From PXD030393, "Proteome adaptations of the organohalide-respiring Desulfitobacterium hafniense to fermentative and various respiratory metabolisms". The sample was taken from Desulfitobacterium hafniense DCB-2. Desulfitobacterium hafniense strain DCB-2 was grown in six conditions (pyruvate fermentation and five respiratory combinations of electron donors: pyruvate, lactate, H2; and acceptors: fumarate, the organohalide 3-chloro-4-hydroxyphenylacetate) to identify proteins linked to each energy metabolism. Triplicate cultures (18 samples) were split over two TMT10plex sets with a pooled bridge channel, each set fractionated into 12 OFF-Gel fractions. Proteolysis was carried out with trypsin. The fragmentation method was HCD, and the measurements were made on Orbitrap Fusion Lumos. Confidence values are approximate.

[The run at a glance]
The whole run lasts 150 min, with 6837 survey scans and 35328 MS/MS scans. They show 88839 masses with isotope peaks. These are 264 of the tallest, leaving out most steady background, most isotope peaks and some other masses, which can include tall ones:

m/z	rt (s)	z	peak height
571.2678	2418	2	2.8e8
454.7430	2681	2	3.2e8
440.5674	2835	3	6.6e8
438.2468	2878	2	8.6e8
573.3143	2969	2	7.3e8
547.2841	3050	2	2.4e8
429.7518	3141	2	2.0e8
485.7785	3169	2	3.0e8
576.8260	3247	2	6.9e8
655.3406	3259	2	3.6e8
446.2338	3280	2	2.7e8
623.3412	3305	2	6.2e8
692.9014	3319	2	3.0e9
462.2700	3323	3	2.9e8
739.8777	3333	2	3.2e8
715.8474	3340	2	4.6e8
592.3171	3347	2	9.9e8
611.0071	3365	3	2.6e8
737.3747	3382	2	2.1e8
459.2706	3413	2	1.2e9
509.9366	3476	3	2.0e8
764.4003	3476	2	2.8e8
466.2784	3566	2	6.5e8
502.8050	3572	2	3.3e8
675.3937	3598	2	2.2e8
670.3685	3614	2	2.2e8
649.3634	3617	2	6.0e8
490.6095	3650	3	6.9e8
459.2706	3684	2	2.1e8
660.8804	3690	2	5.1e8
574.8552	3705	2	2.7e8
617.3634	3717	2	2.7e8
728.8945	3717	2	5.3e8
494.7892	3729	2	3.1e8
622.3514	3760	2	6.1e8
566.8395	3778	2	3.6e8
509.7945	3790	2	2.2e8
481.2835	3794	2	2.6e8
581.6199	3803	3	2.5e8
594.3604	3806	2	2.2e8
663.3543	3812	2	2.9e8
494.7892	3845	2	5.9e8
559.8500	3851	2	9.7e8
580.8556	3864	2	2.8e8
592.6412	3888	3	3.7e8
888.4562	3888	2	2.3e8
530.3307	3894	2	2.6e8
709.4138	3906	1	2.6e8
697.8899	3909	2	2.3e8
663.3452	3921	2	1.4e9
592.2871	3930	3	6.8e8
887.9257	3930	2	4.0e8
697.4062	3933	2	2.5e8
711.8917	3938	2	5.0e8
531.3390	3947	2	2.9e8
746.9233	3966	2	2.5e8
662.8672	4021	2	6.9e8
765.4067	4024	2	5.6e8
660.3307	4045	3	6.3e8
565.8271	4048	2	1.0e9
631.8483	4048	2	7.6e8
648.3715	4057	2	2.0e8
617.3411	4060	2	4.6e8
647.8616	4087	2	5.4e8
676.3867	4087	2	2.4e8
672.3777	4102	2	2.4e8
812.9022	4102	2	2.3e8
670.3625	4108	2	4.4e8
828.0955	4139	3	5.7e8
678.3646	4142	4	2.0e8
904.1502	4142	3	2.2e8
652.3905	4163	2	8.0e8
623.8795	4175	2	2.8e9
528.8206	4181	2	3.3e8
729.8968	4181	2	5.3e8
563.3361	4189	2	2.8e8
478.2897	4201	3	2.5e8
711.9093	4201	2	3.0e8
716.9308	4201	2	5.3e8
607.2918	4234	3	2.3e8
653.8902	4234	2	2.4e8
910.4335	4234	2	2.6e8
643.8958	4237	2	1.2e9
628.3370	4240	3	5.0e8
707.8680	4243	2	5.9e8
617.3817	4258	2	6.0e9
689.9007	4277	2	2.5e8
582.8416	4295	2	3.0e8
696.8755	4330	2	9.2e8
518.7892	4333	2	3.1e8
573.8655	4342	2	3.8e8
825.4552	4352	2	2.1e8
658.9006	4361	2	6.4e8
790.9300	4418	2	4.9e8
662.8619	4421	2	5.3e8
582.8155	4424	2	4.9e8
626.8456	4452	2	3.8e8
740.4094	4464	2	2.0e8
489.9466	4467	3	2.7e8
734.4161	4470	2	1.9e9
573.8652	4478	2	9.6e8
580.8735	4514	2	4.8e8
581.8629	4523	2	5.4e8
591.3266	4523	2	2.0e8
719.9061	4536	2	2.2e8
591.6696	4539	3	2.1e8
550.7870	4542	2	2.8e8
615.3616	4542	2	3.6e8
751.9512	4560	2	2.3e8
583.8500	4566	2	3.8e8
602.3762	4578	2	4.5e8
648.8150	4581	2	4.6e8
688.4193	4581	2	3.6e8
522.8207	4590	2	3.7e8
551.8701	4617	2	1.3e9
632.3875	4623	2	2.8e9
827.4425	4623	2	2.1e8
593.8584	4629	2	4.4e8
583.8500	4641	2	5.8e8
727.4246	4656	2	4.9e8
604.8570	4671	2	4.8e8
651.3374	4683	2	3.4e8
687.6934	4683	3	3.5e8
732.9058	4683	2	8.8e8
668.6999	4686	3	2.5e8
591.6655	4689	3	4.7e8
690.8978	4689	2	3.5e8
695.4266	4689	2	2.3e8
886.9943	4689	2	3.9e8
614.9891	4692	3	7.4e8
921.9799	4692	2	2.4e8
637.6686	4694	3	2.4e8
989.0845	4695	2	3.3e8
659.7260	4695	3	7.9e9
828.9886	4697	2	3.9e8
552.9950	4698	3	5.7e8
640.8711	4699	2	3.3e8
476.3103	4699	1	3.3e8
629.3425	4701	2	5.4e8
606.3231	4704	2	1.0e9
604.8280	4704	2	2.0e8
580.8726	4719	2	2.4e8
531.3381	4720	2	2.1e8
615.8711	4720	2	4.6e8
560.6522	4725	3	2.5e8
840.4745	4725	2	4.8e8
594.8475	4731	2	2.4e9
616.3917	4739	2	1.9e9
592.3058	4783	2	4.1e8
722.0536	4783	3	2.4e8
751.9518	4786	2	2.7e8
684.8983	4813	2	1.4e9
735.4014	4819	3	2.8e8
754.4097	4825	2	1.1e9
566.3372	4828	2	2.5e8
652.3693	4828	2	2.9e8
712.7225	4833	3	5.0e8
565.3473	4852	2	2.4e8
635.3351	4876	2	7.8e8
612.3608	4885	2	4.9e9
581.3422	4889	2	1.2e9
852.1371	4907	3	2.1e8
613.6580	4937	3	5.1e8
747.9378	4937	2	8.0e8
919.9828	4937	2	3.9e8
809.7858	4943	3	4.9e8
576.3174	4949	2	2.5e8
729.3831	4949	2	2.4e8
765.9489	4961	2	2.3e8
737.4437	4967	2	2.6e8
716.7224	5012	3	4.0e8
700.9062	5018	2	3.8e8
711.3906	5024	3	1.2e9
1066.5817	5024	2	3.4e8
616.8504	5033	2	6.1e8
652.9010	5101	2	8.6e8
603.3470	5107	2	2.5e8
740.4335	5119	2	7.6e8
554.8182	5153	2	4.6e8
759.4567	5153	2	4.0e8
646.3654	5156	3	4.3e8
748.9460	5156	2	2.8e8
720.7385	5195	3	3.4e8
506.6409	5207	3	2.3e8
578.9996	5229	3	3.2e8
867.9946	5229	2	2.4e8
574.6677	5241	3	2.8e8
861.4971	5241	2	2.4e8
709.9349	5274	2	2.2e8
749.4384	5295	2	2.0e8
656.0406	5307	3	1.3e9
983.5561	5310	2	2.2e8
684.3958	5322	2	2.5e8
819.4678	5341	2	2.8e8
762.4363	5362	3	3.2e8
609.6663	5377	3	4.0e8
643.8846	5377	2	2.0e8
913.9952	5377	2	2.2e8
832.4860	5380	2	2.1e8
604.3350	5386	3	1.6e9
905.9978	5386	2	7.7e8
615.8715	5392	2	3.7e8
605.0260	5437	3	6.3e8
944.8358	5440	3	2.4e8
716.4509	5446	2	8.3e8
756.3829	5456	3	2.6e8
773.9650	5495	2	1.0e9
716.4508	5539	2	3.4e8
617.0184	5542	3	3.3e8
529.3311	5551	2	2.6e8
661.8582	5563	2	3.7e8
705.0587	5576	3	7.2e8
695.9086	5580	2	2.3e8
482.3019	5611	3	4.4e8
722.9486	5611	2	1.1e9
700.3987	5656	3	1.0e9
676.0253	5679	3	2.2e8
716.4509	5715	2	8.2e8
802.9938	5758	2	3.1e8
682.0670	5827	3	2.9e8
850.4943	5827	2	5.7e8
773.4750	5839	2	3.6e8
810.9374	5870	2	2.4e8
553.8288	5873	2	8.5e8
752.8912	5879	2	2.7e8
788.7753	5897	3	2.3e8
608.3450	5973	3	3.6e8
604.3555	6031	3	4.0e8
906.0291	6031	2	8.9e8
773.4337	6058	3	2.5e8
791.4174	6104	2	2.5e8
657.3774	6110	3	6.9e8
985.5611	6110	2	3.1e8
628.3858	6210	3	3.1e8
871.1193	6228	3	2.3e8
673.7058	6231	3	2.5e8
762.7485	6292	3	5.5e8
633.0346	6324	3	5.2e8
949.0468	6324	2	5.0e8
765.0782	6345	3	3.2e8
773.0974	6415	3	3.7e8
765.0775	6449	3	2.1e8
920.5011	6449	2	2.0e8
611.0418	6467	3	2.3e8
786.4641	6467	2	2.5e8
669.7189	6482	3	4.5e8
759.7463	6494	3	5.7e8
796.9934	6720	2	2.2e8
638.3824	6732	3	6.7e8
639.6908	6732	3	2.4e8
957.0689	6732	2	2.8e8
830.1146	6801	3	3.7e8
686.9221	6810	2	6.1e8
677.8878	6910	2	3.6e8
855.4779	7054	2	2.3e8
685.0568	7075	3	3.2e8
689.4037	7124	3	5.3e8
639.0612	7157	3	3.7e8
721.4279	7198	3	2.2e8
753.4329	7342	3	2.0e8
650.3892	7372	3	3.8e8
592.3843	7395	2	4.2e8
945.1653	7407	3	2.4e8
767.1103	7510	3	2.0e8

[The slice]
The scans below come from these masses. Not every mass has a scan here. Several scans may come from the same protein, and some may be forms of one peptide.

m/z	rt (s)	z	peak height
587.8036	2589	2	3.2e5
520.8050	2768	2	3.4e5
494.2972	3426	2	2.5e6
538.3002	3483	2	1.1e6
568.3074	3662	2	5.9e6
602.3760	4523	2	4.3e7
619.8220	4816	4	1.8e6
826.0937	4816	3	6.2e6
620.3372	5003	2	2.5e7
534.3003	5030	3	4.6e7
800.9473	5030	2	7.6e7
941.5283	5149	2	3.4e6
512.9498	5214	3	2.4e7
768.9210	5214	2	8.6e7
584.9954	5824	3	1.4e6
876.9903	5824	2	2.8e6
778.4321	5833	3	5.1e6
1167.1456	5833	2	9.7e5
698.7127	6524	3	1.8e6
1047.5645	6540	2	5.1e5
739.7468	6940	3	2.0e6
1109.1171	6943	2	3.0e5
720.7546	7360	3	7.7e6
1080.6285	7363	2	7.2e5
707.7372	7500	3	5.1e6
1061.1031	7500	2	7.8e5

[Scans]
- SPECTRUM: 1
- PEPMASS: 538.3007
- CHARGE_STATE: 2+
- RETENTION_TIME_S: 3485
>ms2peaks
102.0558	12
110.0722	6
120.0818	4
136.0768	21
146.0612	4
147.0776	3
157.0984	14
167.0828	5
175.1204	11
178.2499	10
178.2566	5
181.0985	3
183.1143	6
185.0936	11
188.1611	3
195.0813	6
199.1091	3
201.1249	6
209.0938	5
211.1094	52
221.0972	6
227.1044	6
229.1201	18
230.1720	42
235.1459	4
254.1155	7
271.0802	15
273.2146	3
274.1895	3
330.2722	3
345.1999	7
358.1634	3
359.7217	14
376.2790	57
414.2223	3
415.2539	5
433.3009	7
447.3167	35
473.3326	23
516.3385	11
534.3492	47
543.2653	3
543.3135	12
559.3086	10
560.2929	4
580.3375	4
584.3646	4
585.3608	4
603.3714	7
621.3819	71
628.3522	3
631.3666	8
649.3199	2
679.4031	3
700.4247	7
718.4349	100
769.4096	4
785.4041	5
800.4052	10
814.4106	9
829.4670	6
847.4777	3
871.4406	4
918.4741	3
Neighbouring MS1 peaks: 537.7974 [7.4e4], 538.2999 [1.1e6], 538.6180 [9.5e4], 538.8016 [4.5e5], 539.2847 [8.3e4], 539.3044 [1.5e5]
Best hit: [Acetyl]-SVEPSSAK[TMT6plex], very high, 99%
Source protein: Efflux transporter, RND family, MFP subunit (Dhaf_4678, B8FXS4)
Peak identities:
102.06: a1
157.10: internal-PS-28
167.08: internal-PS-18
185.09: internal-PS
199.11: internal-EP-28
201.12: a2
209.09: internal-EP-18
211.11: b2-18
227.10: internal-EP
229.12: b2
230.17: intact tag
358.16: b3
359.72: y5^2
376.28: y1
447.32: y2
516.34: y3-18
534.35: y3
603.37: y4-18
621.38: y4
700.42: y5-18
718.43: y5
829.47: y6-18
847.48: y6

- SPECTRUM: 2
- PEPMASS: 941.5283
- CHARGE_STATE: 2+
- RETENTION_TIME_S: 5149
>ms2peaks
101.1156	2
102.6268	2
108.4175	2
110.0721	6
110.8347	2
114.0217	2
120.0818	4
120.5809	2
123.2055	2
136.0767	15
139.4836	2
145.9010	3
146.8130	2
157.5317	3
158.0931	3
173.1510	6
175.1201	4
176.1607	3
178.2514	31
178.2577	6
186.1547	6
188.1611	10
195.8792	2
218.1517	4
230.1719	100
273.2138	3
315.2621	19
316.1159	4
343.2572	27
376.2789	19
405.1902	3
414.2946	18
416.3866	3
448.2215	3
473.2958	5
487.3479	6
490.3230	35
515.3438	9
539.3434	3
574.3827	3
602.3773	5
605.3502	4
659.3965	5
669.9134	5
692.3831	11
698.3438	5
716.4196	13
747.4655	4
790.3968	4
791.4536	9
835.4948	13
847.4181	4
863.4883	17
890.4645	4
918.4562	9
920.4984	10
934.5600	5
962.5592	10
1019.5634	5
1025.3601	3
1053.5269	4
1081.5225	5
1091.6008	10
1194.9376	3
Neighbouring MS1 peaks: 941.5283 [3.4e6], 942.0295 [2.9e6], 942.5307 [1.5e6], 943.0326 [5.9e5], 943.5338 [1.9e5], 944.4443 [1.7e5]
Best hit: [TMT6plex]-IATSGGFVEVSDNK[TMT6plex], very high, 99%
Source protein: ATP synthase epsilon chain (atpC, B8FZ33)
Peak identities:
120.08: imm. F
230.17: intact tag
315.26: a1
343.26: b1
376.28: y1
414.29: b2
473.30: y2-17
487.35: a3
490.32: y2
515.34: b3
574.38: a4
602.38: b4
605.35: y3
659.40: b5
692.38: y4
716.42: b6
791.45: y5
835.49: a7
863.49: b7
920.50: y6
934.56: a8
962.56: b8
1019.56: y7
1091.60: b9

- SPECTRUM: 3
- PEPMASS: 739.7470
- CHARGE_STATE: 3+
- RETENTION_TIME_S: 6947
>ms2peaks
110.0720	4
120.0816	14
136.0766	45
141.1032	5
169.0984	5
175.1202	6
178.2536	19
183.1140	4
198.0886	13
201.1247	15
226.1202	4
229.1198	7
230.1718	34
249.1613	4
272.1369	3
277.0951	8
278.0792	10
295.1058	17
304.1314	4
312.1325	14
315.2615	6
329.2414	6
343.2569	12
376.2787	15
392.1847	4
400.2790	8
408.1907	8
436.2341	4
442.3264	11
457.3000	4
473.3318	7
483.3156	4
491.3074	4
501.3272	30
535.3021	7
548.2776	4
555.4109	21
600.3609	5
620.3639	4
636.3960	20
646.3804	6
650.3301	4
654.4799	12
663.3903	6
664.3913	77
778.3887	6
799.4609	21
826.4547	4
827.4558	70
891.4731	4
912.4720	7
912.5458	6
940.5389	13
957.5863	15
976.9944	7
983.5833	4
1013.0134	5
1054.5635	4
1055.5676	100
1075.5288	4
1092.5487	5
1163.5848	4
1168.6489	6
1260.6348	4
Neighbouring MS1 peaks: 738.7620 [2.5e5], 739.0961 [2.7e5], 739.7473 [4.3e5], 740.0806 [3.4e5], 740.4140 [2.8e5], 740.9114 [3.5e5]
Best hit: [TMT6plex]-VLLVSTDPASNLQDVFNR, very high, 99%
Source protein: Arsenite-activated ATPase ArsA (Dhaf_1189, B8G132)
Peak identities:
120.08: imm. F
175.12: y1
230.17: intact tag
272.14: y2-17
329.24: b1
436.23: y3
442.33: b2
535.30: y4
555.41: b3
650.33: y5
654.48: b4
778.39: y6
891.47: y7
957.59: b7
1075.53: y9-17
1092.55: y9
1163.58: y10
1260.63: y11

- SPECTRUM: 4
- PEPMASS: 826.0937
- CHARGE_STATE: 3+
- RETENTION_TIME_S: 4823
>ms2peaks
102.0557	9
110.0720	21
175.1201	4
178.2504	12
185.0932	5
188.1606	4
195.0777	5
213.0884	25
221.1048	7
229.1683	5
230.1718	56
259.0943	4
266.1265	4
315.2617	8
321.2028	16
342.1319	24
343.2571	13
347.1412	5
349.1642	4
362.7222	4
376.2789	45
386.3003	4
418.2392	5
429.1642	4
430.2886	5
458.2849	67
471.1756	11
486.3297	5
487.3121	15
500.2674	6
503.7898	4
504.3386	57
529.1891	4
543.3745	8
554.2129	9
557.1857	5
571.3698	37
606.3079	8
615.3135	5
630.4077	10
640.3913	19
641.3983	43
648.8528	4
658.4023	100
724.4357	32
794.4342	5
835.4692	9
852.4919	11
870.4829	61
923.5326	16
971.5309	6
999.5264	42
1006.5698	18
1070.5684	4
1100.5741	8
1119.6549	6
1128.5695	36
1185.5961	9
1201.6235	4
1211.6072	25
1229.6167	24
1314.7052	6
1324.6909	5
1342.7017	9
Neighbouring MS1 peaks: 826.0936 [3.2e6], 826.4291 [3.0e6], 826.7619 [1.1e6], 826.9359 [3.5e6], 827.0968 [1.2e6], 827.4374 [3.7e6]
Best hit: [TMT6plex]-LDISPDEETLM[Oxidation]AQM[Oxidation]HQK[TMT6plex], very high, 99%
Source protein: Methicillin resistance protein (Dhaf_4843, B8FZ86)
Peak identities:
102.06: imm. E
110.07: imm. H
185.09: internal-SP
213.09: internal-PD
230.17: intact tag
259.09: internal-EE
266.13: internal-HQ
315.26: a1
321.20: y3^2
342.13: internal-PDE
343.26: b1
347.14: internal-M[Oxidation]AQ
376.28: y1
429.16: internal-SPDE
430.29: a2
458.28: b2
471.18: internal-PDEE
486.33: y2-18
487.31: y2-17
504.34: y2
543.37: a3
571.37: b3
630.41: a4
640.39: b4-18
641.40: y3
658.40: b4
724.44: y4-64
852.49: y5-64
870.48: b6
923.53: y6-64
971.53: a7
999.53: b7
1070.57: y7-64
1100.57: a8
1128.57: b8
1201.62: a9
1211.61: b9-18
1229.62: b9
1314.71: a10
1324.69: b10-18
1342.70: b10

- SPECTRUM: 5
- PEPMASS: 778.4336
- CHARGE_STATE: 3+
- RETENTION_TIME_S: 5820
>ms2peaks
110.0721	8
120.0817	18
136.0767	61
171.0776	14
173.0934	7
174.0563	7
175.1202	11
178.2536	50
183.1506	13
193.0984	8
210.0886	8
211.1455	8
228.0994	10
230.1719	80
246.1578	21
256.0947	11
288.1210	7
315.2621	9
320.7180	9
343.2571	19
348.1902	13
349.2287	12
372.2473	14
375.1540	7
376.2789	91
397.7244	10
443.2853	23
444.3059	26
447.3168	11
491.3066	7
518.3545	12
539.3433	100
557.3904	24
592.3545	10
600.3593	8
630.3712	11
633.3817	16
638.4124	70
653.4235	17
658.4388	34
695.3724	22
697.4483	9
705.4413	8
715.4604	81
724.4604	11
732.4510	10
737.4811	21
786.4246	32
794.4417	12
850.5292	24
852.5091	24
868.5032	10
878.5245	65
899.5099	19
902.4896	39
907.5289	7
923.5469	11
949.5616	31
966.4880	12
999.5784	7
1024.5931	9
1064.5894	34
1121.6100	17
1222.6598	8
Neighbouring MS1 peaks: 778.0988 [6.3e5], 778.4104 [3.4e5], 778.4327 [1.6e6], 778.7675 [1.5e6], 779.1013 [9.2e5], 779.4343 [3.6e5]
Best hit: [TMT6plex]-ITITGYAN[Deamidated]GTSTADVVYK[TMT6plex], very high, 99%
Source protein: Prepilin-type N-terminal cleavage/methylation domain-containing protein (Dhaf_3556, B8FQB3)
Peak identities:
136.08: imm. Y
173.09: internal-TA
230.17: intact tag
288.12: internal-TAD
315.26: a1
343.26: b1
375.15: internal-STAD
376.28: y1
444.31: b2
539.34: y2
557.39: b3
638.41: y3
658.44: b4
697.45: b5-18
715.46: b5
737.48: y4
850.53: a6
852.51: y5
878.52: b6
923.55: y6
949.56: b7
1024.59: y7
1064.59: b8
1121.61: b9
1222.66: b10

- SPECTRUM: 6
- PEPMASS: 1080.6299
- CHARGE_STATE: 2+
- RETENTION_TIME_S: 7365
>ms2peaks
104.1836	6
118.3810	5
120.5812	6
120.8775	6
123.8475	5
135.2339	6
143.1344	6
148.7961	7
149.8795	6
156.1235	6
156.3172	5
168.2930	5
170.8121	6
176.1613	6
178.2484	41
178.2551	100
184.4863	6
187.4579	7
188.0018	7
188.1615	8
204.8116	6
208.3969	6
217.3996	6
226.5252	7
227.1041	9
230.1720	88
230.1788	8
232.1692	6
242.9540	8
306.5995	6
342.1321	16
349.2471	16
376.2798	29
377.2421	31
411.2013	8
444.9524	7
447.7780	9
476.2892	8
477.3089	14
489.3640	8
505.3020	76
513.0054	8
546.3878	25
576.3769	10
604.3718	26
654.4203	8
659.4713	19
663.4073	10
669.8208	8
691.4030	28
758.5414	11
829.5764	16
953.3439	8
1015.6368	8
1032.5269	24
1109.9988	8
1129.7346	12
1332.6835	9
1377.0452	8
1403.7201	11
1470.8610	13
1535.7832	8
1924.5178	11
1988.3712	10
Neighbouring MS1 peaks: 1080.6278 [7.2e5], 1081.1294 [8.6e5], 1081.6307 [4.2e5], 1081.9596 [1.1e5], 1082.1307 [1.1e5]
Best hit: [TMT6plex]-FQVSPEDLGEAVLGLK[TMT6plex], very high, 99%
Source protein: Shikimate dehydrogenase (NADP(+)) (aroE, B8FQ94)
Peak identities:
230.17: intact tag
342.13: internal-PED
349.25: a1
376.28: y1
377.24: b1
477.31: a2
489.36: y2
505.30: b2
546.39: y3
576.38: a3
604.37: b3
659.47: y4
663.41: a4
691.40: b4
758.54: y5
829.58: y6
1015.64: y8
1032.53: b7

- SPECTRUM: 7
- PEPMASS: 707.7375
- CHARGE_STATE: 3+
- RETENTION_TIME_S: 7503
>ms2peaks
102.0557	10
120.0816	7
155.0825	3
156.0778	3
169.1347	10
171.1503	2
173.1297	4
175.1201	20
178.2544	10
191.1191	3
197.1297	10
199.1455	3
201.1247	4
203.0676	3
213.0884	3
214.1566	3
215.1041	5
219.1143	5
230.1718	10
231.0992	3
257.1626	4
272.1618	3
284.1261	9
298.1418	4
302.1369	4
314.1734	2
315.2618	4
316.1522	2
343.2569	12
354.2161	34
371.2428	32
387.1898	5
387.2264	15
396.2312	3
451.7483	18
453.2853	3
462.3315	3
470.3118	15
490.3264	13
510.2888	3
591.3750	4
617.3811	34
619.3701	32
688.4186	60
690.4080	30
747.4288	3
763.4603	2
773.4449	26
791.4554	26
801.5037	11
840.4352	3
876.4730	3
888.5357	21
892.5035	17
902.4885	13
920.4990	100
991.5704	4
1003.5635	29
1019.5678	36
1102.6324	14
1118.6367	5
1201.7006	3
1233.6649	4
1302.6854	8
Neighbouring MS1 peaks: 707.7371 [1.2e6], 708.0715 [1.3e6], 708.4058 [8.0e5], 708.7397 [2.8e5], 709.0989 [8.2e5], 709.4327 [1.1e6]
Best hit: [TMT6plex]-LFEATEVVDSIAFVPVR, very high, 99%
Source protein: Transcriptional regulator, Crp/Fnr family (Dhaf_1507, B8FP34)
Peak identities:
102.06: imm. E
120.08: imm. F
169.13: internal-VP-28
171.15: internal-VV-28
173.13: internal-SI-28
175.12: y1
191.12: internal-AF-28
197.13: internal-VP
199.15: internal-VV
201.12: internal-SI
203.07: internal-DS
213.09: internal-TE-18
215.10: internal-VD
219.11: internal-AF
230.17: intact tag
231.10: internal-TE
257.16: y2-17
272.16: internal-SIA
284.13: internal-EAT-18
298.14: internal-DSI-18
302.14: internal-EAT
314.17: internal-VVD
315.26: a1
316.15: internal-DSI
343.26: b1
354.22: y3-17
371.24: y3
387.19: internal-DSIA
453.29: y4-17
462.33: a2
470.31: y4
490.33: b2
591.38: a3
617.38: y5
619.37: b3
688.42: y6
690.41: b4
763.46: a5
773.44: b5-18
791.46: b5
801.50: y7
888.54: y8
892.50: a6
902.49: b6-18
920.50: b6
991.57: a7
1003.56: y9
1019.57: b7
1102.63: y10
1118.64: b8
1201.70: y11
1233.66: b9
1302.69: b10-18

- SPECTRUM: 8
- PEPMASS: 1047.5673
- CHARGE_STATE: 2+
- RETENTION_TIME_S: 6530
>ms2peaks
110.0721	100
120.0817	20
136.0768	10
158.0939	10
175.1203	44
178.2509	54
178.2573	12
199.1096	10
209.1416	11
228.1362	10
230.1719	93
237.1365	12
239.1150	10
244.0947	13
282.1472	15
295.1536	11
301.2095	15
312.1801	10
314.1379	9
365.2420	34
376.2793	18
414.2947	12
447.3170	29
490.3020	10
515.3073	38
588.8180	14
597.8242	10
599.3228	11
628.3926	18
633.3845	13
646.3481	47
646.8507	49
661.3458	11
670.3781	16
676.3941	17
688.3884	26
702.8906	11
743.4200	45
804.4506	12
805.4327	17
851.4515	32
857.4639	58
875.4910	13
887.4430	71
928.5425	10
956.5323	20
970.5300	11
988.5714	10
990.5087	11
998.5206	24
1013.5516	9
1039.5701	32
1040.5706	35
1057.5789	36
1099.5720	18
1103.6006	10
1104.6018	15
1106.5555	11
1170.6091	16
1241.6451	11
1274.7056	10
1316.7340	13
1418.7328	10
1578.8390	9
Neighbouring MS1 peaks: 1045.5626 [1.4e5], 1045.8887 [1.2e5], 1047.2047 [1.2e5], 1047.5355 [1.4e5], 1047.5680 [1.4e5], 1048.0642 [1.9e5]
Best hit: [TMT6plex]-ALFDAGAIPLTQYEEAR, high, 90%
Source protein: Efflux transporter, RND family, MFP subunit (Dhaf_4678, B8FXS4)
Peak identities:
120.08: imm. F
136.08: imm. Y
158.09: y1-17
175.12: y1
230.17: intact tag
301.21: b1
414.29: b2
676.39: b4
804.45: b6
875.49: b7
988.57: b8
1106.56: y9
1418.73: y13

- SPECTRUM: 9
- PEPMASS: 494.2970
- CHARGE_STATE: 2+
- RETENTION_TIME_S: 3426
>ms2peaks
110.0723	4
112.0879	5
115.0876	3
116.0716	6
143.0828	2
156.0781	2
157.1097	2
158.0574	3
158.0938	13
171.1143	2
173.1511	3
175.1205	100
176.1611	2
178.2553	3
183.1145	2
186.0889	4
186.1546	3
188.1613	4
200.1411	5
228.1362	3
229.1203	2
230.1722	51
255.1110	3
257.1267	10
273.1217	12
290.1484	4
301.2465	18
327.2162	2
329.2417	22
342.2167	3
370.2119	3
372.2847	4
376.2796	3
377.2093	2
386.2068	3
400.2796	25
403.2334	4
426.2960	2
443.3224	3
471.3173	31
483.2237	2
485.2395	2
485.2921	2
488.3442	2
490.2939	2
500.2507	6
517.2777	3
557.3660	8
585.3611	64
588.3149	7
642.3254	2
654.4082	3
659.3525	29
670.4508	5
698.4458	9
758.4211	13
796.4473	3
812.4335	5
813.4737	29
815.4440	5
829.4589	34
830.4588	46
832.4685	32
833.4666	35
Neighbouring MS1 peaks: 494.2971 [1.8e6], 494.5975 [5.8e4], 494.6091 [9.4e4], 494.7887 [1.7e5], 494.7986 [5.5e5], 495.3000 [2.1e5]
Best hit: [TMT6plex]-VAANIDR, very high, 99%
Source protein: Prepilin-type N-terminal cleavage/methylation domain-containing protein (Dhaf_3556, B8FQB3)
Peak identities:
112.09: imm. R-17
115.09: internal-AA-28
143.08: internal-AA
157.11: y1-18
158.09: y1-17
175.12: y1
186.09: internal-AN
200.14: internal-NI-28
228.14: internal-NI
229.12: internal-ID
230.17: intact tag
257.13: internal-AAN
273.12: y2-17
290.15: y2
301.25: a1
329.24: b1
370.21: internal-AANI
372.28: a2
386.21: y3-17
400.28: b2
403.23: y3
443.32: a3
471.32: b3
485.29: parent-18^2
500.25: y4-17
517.28: y4
557.37: a4
585.36: b4
588.31: y5
642.33: y6-17
659.35: y6
670.45: a5
698.45: b5
796.45: b6-17
813.47: b6

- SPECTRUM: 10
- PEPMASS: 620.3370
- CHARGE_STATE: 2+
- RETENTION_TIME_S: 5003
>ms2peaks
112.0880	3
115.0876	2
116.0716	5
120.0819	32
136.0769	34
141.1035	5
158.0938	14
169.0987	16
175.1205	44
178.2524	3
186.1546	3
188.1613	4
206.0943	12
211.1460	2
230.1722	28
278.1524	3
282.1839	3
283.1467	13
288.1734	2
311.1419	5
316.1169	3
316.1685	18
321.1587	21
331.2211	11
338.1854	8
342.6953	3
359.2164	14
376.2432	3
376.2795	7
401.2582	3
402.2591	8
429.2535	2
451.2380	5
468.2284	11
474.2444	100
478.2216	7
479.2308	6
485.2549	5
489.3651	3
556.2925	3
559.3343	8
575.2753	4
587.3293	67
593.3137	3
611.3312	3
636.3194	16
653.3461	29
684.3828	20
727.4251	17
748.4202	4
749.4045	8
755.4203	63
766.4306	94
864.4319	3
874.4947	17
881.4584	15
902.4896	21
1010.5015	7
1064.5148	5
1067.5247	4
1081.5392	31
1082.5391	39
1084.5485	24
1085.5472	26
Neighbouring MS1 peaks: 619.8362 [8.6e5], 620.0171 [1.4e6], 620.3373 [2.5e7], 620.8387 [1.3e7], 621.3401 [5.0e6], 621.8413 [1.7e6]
Best hit: [TMT6plex]-EDLPAFYR, very high, 99%
Source protein: Methicillin resistance protein (Dhaf_4843, B8FZ86)
Peak identities:
112.09: imm. R-17
120.08: imm. F
136.08: imm. Y
141.10: internal-PA-28
158.09: y1-17
169.10: internal-PA
175.12: y1
211.15: internal-LP
230.17: intact tag
282.18: internal-LPA
283.15: internal-FY-28
311.14: internal-FY
316.17: internal-PAF
321.16: y2-17
331.22: a1
338.19: y2
359.22: b1
429.25: internal-LPAF
468.23: y3-17
474.24: b2
479.23: internal-PAFY
485.25: y3
556.29: y4
559.33: a3
587.33: b3
611.33: parent-18^2
636.32: y5-17
653.35: y5
684.38: b4
727.43: a5
749.40: y6-17
755.42: b5
766.43: y6
864.43: y7-17
874.49: a6
881.46: y7
902.49: b6

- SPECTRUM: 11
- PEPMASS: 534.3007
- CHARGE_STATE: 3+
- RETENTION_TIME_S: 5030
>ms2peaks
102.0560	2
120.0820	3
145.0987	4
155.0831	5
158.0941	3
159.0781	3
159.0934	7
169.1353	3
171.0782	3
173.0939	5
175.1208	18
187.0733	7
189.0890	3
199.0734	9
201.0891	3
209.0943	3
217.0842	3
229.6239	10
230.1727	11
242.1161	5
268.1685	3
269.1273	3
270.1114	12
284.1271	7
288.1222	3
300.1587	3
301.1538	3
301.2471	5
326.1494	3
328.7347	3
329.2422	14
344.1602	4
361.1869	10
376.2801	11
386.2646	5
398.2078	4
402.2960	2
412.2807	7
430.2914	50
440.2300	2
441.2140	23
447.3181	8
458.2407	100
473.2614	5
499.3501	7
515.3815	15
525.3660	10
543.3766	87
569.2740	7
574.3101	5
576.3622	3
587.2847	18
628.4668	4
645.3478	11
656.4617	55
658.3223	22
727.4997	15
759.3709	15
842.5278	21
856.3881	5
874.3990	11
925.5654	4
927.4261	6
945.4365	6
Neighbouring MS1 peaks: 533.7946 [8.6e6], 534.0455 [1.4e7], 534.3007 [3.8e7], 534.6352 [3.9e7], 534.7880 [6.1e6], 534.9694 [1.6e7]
Best hit: [TMT6plex]-VTILADTAEPGER, very high, 99%
Source protein: ATP synthase epsilon chain (atpC, B8FZ33)
Peak identities:
102.06: imm. E
145.10: internal-TA-28
155.08: internal-PG
158.09: y1-17
159.08: internal-AD-28
173.09: internal-TA
175.12: y1
187.07: internal-AD
189.09: internal-DT-28
199.07: internal-DT-18
201.09: internal-AE
217.08: internal-DT
229.62: y4^2
230.17: intact tag
270.11: internal-ADT-18
284.13: internal-EPG
288.12: internal-ADT
300.16: internal-LAD
301.25: a1
329.24: b1
344.16: y3-17
361.19: y3
402.30: a2
412.28: b2-18
430.29: b2
440.23: y4-18
441.21: y4-17
458.24: y4
515.38: a3
525.37: b3-18
543.38: b3
569.27: y5-18
587.28: y5
628.47: a4
656.46: b4
658.32: y6
727.50: b5
759.37: y7
842.53: b6
856.39: y8-18
874.40: y8
925.57: b7-18
927.43: y9-18
945.44: y9

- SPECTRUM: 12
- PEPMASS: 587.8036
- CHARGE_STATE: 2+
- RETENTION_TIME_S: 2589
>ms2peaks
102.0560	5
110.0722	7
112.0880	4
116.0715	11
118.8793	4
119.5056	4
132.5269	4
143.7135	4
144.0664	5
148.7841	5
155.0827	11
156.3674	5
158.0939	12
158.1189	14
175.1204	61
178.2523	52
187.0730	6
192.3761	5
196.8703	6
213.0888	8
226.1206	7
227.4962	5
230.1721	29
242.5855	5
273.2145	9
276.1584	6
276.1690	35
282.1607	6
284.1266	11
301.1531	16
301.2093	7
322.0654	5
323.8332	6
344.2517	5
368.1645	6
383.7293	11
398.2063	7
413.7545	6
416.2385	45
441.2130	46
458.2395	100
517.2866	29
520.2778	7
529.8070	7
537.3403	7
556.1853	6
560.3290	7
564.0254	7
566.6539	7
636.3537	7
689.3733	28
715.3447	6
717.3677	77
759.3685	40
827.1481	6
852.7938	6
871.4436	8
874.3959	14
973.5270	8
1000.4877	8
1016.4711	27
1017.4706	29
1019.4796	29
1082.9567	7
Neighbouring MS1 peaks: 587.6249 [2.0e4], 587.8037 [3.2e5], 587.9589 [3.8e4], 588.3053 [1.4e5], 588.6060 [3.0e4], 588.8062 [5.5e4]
Relative to scan 11, the neutral mass is about 426.29 Da lighter. Recurring here: scan 11's y1, y4, y7 and y8. Moved by the same mass: scan 11's b5 to 301.21 (b1 here), b6 to 416.24 (b2 here).
Best hit: [TMT6plex]-ADTAEPGER, very high, 99%
Source protein: ATP synthase epsilon chain (atpC, B8FZ33)
Peak identities:
102.06: imm. E
112.09: imm. R-17
155.08: internal-PG
158.09: y1-17
175.12: y1
187.07: internal-GE
230.17: intact tag
273.21: a1
284.13: internal-EPG
301.21: b1
416.24: b2
441.21: y4-17
458.24: y4
517.29: b3
689.37: a5
717.37: b5
759.37: y7
871.44: b7
874.40: y8
1000.49: b8

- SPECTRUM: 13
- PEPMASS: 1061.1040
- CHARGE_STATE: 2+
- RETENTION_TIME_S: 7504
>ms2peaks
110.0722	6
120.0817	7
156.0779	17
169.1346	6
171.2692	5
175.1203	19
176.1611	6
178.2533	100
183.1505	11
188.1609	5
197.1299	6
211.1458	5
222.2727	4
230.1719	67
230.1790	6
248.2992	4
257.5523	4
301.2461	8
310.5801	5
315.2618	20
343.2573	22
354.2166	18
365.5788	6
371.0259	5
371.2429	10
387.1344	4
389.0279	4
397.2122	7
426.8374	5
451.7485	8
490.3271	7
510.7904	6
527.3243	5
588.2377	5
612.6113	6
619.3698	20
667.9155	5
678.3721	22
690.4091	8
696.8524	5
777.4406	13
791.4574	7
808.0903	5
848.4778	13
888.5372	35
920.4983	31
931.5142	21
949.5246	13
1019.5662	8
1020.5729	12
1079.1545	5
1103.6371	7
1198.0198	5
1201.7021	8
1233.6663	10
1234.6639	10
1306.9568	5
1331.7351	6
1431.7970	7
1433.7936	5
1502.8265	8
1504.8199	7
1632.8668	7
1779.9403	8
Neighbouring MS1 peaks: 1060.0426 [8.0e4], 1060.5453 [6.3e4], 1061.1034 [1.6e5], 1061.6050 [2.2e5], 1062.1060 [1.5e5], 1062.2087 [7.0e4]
Same neutral mass as scan 7, at another charge and at about the same time. Recurring here: that scan's b5, b6, b7, b9, y1, y3, y8 and y11.
Best hit: [TMT6plex]-LFEATEVVDSIAFVPVR, very high, 99%
Source protein: Transcriptional regulator, Crp/Fnr family (Dhaf_1507, B8FP34)
Peak identities:
120.08: imm. F
175.12: y1
230.17: intact tag
315.26: a1
343.26: b1
354.22: y3-17
371.24: y3
490.33: b2
619.37: b3
690.41: b4
791.46: b5
888.54: y8
920.50: b6
1019.57: b7
1201.70: y11
1233.67: b9
1234.66: b9 M+1
1431.80: y13
1433.79: b11
1502.83: y14
1504.82: b12

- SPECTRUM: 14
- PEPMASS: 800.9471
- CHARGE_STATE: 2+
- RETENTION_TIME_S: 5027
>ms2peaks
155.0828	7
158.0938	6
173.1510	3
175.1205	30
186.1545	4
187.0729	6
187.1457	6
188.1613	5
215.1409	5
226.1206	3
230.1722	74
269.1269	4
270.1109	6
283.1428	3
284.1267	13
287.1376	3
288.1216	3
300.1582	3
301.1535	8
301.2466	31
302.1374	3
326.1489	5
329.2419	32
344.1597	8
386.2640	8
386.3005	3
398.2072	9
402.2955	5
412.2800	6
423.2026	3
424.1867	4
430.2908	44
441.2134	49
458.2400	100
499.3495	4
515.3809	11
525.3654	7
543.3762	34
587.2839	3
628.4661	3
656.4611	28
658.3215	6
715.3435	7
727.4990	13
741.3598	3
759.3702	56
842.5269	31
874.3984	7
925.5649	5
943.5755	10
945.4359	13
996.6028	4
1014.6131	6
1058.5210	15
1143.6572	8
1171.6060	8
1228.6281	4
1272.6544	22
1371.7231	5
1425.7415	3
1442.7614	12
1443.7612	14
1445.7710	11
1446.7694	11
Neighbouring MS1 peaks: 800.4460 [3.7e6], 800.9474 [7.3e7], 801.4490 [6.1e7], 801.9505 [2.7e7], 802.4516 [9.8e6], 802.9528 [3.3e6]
The same neutral mass as scan 11, in a different charge state and at about the same time. Shared peaks include scan 11's b6, y1, y4, y5, y6, y7, y8 and y9.
Best hit: [TMT6plex]-VTILADTAEPGER, very high, 99%
Source protein: ATP synthase epsilon chain (atpC, B8FZ33)
Peak identities:
155.08: internal-PG
158.09: y1-17
175.12: y1
187.07: internal-AD
187.15: internal-TI-28
215.14: internal-TI
230.17: intact tag
270.11: internal-ADT-18
284.13: internal-EPG
287.14: y2-17
288.12: internal-ADT
300.16: internal-LAD
301.25: a1
302.14: internal-TAE
329.24: b1
344.16: y3-17
402.30: a2
412.28: b2-18
430.29: b2
441.21: y4-17
458.24: y4
515.38: a3
525.37: b3-18
543.38: b3
587.28: y5
628.47: a4
656.46: b4
658.32: y6
727.50: b5
741.36: y7-18
759.37: y7
842.53: b6
874.40: y8
925.56: b7-18
943.58: b7
945.44: y9
996.60: b8-18
1014.61: b8
1058.52: y10
1143.66: b9
1171.61: y11
1272.65: y12

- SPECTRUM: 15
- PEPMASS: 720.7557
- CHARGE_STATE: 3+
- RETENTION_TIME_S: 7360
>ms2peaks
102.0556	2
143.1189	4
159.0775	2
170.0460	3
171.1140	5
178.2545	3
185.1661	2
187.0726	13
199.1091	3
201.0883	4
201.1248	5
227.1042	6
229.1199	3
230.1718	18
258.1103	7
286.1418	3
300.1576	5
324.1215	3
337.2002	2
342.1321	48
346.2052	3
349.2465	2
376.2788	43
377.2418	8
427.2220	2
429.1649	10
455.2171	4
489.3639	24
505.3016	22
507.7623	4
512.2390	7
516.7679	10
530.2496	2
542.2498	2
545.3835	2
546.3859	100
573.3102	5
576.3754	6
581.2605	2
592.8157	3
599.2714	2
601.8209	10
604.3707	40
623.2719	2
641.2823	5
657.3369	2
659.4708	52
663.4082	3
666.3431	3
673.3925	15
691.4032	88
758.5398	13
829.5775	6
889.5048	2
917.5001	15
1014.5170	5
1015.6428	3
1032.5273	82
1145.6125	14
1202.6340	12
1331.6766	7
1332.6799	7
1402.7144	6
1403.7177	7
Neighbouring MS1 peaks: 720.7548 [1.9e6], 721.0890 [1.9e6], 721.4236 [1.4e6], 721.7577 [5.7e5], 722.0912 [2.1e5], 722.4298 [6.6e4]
Same neutral mass as scan 6, at another charge and at about the same time. Shared peaks include that scan's b7, y1, y2, y3, y4, y5, y6 and y8.
Best hit: [TMT6plex]-FQVSPEDLGEAVLGLK[TMT6plex], very high, 99%
Source protein: Shikimate dehydrogenase (NADP(+)) (aroE, B8FQ94)
Peak identities:
102.06: imm. E
143.12: internal-LG-28
159.08: internal-GE-28
171.11: internal-LG
187.07: internal-GE
199.11: internal-PE-28
201.09: internal-EA
201.12: internal-DL-28
227.10: internal-PE
229.12: internal-DL
230.17: intact tag
258.11: internal-GEA
286.14: internal-DLG
300.16: internal-LGE
324.12: internal-PED-18
342.13: internal-PED
349.25: a1
376.28: y1
377.24: b1
429.16: internal-SPED
455.22: internal-PEDL
489.36: y2
505.30: b2
512.24: internal-PEDLG
546.39: y3
576.38: a3
604.37: b3
641.28: internal-PEDLGE
659.47: y4
663.41: a4
673.39: b4-18
691.40: b4
758.54: y5
829.58: y6
889.50: a6
917.50: b6
1014.52: b7-18
1015.64: y8
1032.53: b7
1145.61: b8
1202.63: b9
1331.68: b10
1332.68: b10 M+1
1402.71: b11
1403.72: b11 M+1

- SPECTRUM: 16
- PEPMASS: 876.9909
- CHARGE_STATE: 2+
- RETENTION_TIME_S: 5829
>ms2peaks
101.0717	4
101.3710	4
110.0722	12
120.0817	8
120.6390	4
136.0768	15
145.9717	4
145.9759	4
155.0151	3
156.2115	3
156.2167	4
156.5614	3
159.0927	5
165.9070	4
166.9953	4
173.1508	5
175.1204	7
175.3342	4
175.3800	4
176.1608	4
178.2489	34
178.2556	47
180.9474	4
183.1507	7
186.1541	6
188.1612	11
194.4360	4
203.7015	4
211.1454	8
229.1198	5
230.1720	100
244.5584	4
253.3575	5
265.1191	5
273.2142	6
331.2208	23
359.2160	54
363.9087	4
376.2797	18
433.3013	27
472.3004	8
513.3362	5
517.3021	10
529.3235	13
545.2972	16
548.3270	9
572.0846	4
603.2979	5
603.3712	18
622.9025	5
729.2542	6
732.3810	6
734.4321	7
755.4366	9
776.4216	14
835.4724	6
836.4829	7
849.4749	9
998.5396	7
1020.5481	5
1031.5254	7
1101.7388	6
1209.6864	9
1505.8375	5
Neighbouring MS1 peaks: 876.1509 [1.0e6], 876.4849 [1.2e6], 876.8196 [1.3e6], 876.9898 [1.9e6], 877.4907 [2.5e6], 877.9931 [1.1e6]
Best hit: [TMT6plex]-EWPLYTSVDGK[TMT6plex], very high, 99%
Source protein: Efflux transporter, RND family, MFP subunit (Dhaf_4678, B8FXS4)
Peak identities:
136.08: imm. Y
159.09: imm. W
230.17: intact tag
331.22: a1
359.22: b1
376.28: y1
433.30: y2
517.30: a2
545.30: b2
548.33: y3
734.43: y5
755.44: b4
835.47: y6
836.48: y6 M+1
998.54: y7

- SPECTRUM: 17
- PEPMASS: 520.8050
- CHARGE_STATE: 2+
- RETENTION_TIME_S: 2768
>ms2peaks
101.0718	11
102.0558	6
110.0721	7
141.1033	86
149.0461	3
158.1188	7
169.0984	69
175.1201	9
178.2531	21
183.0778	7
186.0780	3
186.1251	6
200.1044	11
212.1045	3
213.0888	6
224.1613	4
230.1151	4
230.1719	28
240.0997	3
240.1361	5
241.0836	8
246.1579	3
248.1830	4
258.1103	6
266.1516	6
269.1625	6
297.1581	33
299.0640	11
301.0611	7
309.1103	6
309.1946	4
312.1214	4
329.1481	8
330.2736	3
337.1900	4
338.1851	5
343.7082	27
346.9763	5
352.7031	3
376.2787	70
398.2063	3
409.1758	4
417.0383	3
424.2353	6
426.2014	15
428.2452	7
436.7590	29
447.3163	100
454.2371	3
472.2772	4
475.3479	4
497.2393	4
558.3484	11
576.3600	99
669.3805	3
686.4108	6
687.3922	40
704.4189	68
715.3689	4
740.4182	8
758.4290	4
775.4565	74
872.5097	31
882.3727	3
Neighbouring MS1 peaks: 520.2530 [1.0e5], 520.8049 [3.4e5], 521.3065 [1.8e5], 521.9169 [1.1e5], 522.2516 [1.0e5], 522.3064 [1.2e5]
Best hit: none found

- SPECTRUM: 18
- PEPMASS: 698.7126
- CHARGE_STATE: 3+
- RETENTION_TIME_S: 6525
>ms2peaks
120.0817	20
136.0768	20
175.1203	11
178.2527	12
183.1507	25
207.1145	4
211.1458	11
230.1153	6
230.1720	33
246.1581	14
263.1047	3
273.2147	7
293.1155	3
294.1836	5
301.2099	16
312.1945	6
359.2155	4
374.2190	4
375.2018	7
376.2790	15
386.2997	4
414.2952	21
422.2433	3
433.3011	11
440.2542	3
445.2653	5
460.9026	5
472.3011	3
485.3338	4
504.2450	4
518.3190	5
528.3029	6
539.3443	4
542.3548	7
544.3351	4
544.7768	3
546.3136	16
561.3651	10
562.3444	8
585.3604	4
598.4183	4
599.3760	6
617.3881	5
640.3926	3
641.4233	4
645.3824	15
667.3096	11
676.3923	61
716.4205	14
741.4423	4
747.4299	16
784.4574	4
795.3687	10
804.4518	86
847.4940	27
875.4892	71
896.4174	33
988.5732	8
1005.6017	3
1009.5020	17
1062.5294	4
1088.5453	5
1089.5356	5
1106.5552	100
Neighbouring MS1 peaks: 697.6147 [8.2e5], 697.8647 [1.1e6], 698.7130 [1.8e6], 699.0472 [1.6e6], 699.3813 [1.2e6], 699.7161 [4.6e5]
The same neutral mass as scan 8, in a different charge state and at about the same time. The peaks in common include that scan's b1, b2, b4, b6, b7, b8, y1 and y9.
Best hit: [TMT6plex]-ALFDAGAIPLTQYEEAR, very high, 99%
Source protein: Efflux transporter, RND family, MFP subunit (Dhaf_4678, B8FXS4)
Peak identities:
120.08: imm. F
136.08: imm. Y
175.12: y1
183.15: internal-IP-28
211.15: internal-IP
230.12: internal-TQ
230.17: intact tag
246.16: y2
263.10: internal-FD
273.21: a1
293.12: internal-YE
294.18: internal-PLT-18
301.21: b1
312.19: internal-PLT
375.20: y3
386.30: a2
414.30: b2
440.25: internal-PLTQ
504.25: y4
544.78: y9-18^2
561.37: b3
667.31: y5
676.39: b4
747.43: b5
795.37: y6
804.45: b6
847.49: a7
875.49: b7
896.42: y7
988.57: b8
1009.50: y8
1088.55: y9-18
1089.54: y9-17
1106.56: y9

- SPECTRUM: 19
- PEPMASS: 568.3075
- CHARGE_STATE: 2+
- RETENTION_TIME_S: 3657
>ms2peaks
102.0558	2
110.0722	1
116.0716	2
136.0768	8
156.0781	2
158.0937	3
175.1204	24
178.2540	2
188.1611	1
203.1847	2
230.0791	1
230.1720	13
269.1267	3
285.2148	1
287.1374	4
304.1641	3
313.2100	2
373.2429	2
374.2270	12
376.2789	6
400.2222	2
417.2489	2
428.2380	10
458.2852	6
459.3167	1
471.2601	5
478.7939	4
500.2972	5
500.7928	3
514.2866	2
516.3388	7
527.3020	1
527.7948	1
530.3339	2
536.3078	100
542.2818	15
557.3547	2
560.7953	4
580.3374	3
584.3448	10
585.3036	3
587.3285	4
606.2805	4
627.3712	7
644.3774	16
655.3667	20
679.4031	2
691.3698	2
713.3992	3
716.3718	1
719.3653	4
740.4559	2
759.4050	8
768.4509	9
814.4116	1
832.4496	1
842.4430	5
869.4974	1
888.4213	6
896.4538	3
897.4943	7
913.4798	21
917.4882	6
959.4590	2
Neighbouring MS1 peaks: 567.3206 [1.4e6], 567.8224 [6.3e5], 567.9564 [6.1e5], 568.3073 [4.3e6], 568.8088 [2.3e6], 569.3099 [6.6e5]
Best hit: [TMT6plex]-M[Oxidation]DNLIER, very high, 99%
Source protein: Uncharacterized protein (Dhaf_2190, B8FSL3)
Peak identities:
102.06: imm. E
158.09: y1-17
175.12: y1
230.17: intact tag
287.14: y2-17
304.16: y2
400.22: y3-17
417.25: y3
428.24: b2-64
530.33: y4
536.31: parent-64^2
542.28: b3-64
606.28: b3
644.38: y5
655.37: b4-64
691.37: a4
719.37: b4
759.41: y6
768.45: b5-64
832.45: b5
897.49: b6-64

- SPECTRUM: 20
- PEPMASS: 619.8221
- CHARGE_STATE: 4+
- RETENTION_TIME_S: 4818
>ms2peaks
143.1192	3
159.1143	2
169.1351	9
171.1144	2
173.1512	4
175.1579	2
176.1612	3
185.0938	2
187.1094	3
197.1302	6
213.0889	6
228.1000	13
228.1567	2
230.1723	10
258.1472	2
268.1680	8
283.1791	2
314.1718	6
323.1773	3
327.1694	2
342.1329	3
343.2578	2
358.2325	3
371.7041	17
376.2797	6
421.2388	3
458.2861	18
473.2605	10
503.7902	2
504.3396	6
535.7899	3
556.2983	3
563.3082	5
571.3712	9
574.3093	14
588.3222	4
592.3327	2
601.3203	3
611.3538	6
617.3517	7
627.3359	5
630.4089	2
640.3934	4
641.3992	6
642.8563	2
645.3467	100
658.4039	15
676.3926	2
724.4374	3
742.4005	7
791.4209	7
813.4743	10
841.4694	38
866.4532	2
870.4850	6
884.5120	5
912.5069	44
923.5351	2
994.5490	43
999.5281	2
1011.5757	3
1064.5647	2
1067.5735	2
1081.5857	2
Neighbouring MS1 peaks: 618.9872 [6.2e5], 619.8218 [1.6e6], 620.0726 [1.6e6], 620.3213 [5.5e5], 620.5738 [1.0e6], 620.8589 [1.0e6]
Same neutral mass as scan 4, at another charge and at about the same time. The peaks in common include that scan's b2, b3, b4, b6, b7, y1, y2 and y3.
Best hit: [TMT6plex]-LDISPDEETLM[Oxidation]AQM[Oxidation]HQK[TMT6plex], high, 90%
Source protein: Methicillin resistance protein (Dhaf_4843, B8FZ86)
Peak identities:
230.17: intact tag
343.26: b1
376.28: y1
458.29: b2
504.34: y2
571.37: b3
630.41: a4
640.39: b4-18
641.40: y3
658.40: b4
724.44: y4-64
870.49: b6
923.54: y6-64
999.53: b7

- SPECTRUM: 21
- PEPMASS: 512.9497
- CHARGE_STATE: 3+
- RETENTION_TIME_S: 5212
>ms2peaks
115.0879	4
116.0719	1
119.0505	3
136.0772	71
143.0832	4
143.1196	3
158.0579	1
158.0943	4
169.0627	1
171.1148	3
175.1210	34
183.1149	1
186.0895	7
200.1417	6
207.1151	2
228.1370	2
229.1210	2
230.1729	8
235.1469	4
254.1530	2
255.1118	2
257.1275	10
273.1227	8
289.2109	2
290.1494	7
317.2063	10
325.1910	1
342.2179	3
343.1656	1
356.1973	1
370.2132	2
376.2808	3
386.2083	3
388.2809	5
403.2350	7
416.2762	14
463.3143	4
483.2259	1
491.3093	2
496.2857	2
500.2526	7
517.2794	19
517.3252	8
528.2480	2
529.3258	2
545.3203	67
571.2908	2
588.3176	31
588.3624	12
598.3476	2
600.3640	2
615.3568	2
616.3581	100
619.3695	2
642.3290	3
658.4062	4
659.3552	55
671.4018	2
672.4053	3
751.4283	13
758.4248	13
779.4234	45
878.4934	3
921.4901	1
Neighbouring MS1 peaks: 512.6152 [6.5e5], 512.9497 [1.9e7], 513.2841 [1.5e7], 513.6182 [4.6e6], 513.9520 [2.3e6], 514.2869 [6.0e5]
Against scan 9, this peptide measures about 549.25 Da heavier. Recurring here: scan 9's y1, y2, y3, y4, y5 and y6. Shifted by that mass: that scan's b1 to 878.49 (b6 here).
Best hit: [TMT6plex]-SVEAYVAANIDR, very high, 99%
Source protein: Prepilin-type N-terminal cleavage/methylation domain-containing protein (Dhaf_3556, B8FQB3)
Peak identities:
115.09: internal-AA-28
136.08: imm. Y
143.08: internal-AA
143.12: internal-VA-28
158.09: y1-17
171.11: internal-VA
175.12: y1
186.09: internal-AN
200.14: internal-NI-28
228.14: internal-NI
229.12: internal-VE
230.17: intact tag
257.13: internal-AAN
273.12: y2-17
289.21: a1
290.15: y2
317.21: b1
343.17: internal-NID
356.20: internal-VAAN
370.21: internal-AANI
386.21: y3-17
388.28: a2
403.24: y3
416.28: b2
500.25: y4-17
517.28: y4
517.33: a3
545.32: b3
571.29: y5-17
588.32: y5
588.36: a4
598.35: b4-18
616.36: b4
642.33: y6-17
659.36: y6
751.43: a5
758.42: y7
779.42: b5
878.49: b6
921.49: y8

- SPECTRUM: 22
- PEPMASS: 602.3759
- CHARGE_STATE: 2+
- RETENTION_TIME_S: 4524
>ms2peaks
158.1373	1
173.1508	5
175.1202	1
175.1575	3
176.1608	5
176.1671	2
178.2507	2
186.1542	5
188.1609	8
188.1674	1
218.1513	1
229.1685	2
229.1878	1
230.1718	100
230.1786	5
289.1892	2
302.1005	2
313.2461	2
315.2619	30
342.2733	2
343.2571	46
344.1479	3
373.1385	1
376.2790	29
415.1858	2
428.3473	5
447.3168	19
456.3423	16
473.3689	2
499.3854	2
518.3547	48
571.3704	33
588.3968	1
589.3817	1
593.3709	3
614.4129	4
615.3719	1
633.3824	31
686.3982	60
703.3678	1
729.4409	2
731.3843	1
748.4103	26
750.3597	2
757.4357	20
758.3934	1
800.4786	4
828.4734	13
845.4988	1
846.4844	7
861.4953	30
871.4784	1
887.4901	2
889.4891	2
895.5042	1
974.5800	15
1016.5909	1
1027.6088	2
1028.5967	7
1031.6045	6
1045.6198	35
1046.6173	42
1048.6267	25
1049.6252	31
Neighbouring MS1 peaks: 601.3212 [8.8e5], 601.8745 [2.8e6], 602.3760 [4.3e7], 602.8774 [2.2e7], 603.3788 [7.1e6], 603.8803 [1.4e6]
Best hit: [TMT6plex]-LIDDAAK[TMT6plex], very high, 99%
Source protein: Methicillin resistance protein (Dhaf_4843, B8FZ86)
Peak identities:
230.17: intact tag
302.10: internal-DDA
315.26: a1
343.26: b1
344.15: internal-IDD
373.14: internal-DDAA
376.28: y1
415.19: internal-IDDA
428.35: a2
447.32: y2
456.34: b2
518.35: y3
571.37: b3
593.37: parent-18^2
615.37: y4-18
633.38: y4
686.40: b4
729.44: a5
731.38: y5-17
748.41: y5
757.44: b5
800.48: a6
828.47: b6
861.50: y6

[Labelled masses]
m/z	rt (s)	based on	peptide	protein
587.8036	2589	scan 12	[TMT6plex]-ADTAEPGER	atpC
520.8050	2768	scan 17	unknown	-
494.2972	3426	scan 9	[TMT6plex]-VAANIDR	Prepilin-type N-terminal cleavage/methylation domain-containing protein (B8FQB3)
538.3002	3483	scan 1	[Acetyl]-SVEPSSAK[TMT6plex]	Efflux transporter, RND family, MFP subunit (B8FXS4)
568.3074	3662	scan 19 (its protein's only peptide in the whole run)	[TMT6plex]-M[Oxidation]DNLIER	Uncharacterized protein (B8FSL3) (rests on one peptide)
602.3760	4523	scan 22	[TMT6plex]-LIDDAAK[TMT6plex]	Methicillin resistance protein (B8FZ86)
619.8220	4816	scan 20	[TMT6plex]-LDISPDEETLM[Oxidation]AQM[Oxidation]HQK[TMT6plex]	Methicillin resistance protein (B8FZ86)
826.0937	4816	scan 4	[TMT6plex]-LDISPDEETLM[Oxidation]AQM[Oxidation]HQK[TMT6plex]	Methicillin resistance protein (B8FZ86)
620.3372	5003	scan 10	[TMT6plex]-EDLPAFYR	Methicillin resistance protein (B8FZ86)
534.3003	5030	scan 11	[TMT6plex]-VTILADTAEPGER	atpC
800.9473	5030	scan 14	[TMT6plex]-VTILADTAEPGER	atpC
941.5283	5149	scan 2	[TMT6plex]-IATSGGFVEVSDNK[TMT6plex]	atpC
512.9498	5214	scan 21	[TMT6plex]-SVEAYVAANIDR	Prepilin-type N-terminal cleavage/methylation domain-containing protein (B8FQB3)
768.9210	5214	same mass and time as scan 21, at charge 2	[TMT6plex]-SVEAYVAANIDR	Prepilin-type N-terminal cleavage/methylation domain-containing protein (B8FQB3)
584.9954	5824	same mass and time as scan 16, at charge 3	[TMT6plex]-EWPLYTSVDGK[TMT6plex]	Efflux transporter, RND family, MFP subunit (B8FXS4)
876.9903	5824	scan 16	[TMT6plex]-EWPLYTSVDGK[TMT6plex]	Efflux transporter, RND family, MFP subunit (B8FXS4)
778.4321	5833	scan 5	[TMT6plex]-ITITGYAN[Deamidated]GTSTADVVYK[TMT6plex]	Prepilin-type N-terminal cleavage/methylation domain-containing protein (B8FQB3)
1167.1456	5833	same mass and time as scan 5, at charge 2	[TMT6plex]-ITITGYAN[Deamidated]GTSTADVVYK[TMT6plex]	Prepilin-type N-terminal cleavage/methylation domain-containing protein (B8FQB3)
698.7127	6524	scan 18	[TMT6plex]-ALFDAGAIPLTQYEEAR	Efflux transporter, RND family, MFP subunit (B8FXS4)
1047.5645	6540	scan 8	[TMT6plex]-ALFDAGAIPLTQYEEAR	Efflux transporter, RND family, MFP subunit (B8FXS4)
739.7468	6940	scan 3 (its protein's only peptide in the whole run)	[TMT6plex]-VLLVSTDPASNLQDVFNR	Arsenite-activated ATPase ArsA (B8G132) (rests on one peptide)
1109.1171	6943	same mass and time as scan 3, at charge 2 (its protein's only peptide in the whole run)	[TMT6plex]-VLLVSTDPASNLQDVFNR	Arsenite-activated ATPase ArsA (B8G132) (rests on one peptide)
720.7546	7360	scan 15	[TMT6plex]-FQVSPEDLGEAVLGLK[TMT6plex]	aroE
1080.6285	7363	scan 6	[TMT6plex]-FQVSPEDLGEAVLGLK[TMT6plex]	aroE
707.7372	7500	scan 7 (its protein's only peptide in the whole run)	[TMT6plex]-LFEATEVVDSIAFVPVR	Transcriptional regulator, Crp/Fnr family (B8FP34) (rests on one peptide)
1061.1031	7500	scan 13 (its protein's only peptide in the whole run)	[TMT6plex]-LFEATEVVDSIAFVPVR	Transcriptional regulator, Crp/Fnr family (B8FP34) (rests on one peptide)

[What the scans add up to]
- Scans 1, 8, 16 and 18: 3 peptides of Efflux transporter, RND family, MFP subunit (Dhaf_4678, B8FXS4). These scans cover residues 2-9, 86-96 and 178-194 of its 442 residues.
- Scans 2, 11, 12 and 14: 3 peptides of ATP synthase epsilon chain (atpC, B8FZ33). These scans cover residues 62-88 of its 132 residues.
- Scans 4, 10, 20 and 22: 3 peptides of Methicillin resistance protein (Dhaf_4843, B8FZ86). These scans cover residues 7-13, 152-168 and 189-196 of its 360 residues.
- Scans 5, 9 and 21: 3 peptides of Prepilin-type N-terminal cleavage/methylation domain-containing protein (Dhaf_3556, B8FQB3). These scans cover residues 51-62 and 130-147 of its 153 residues.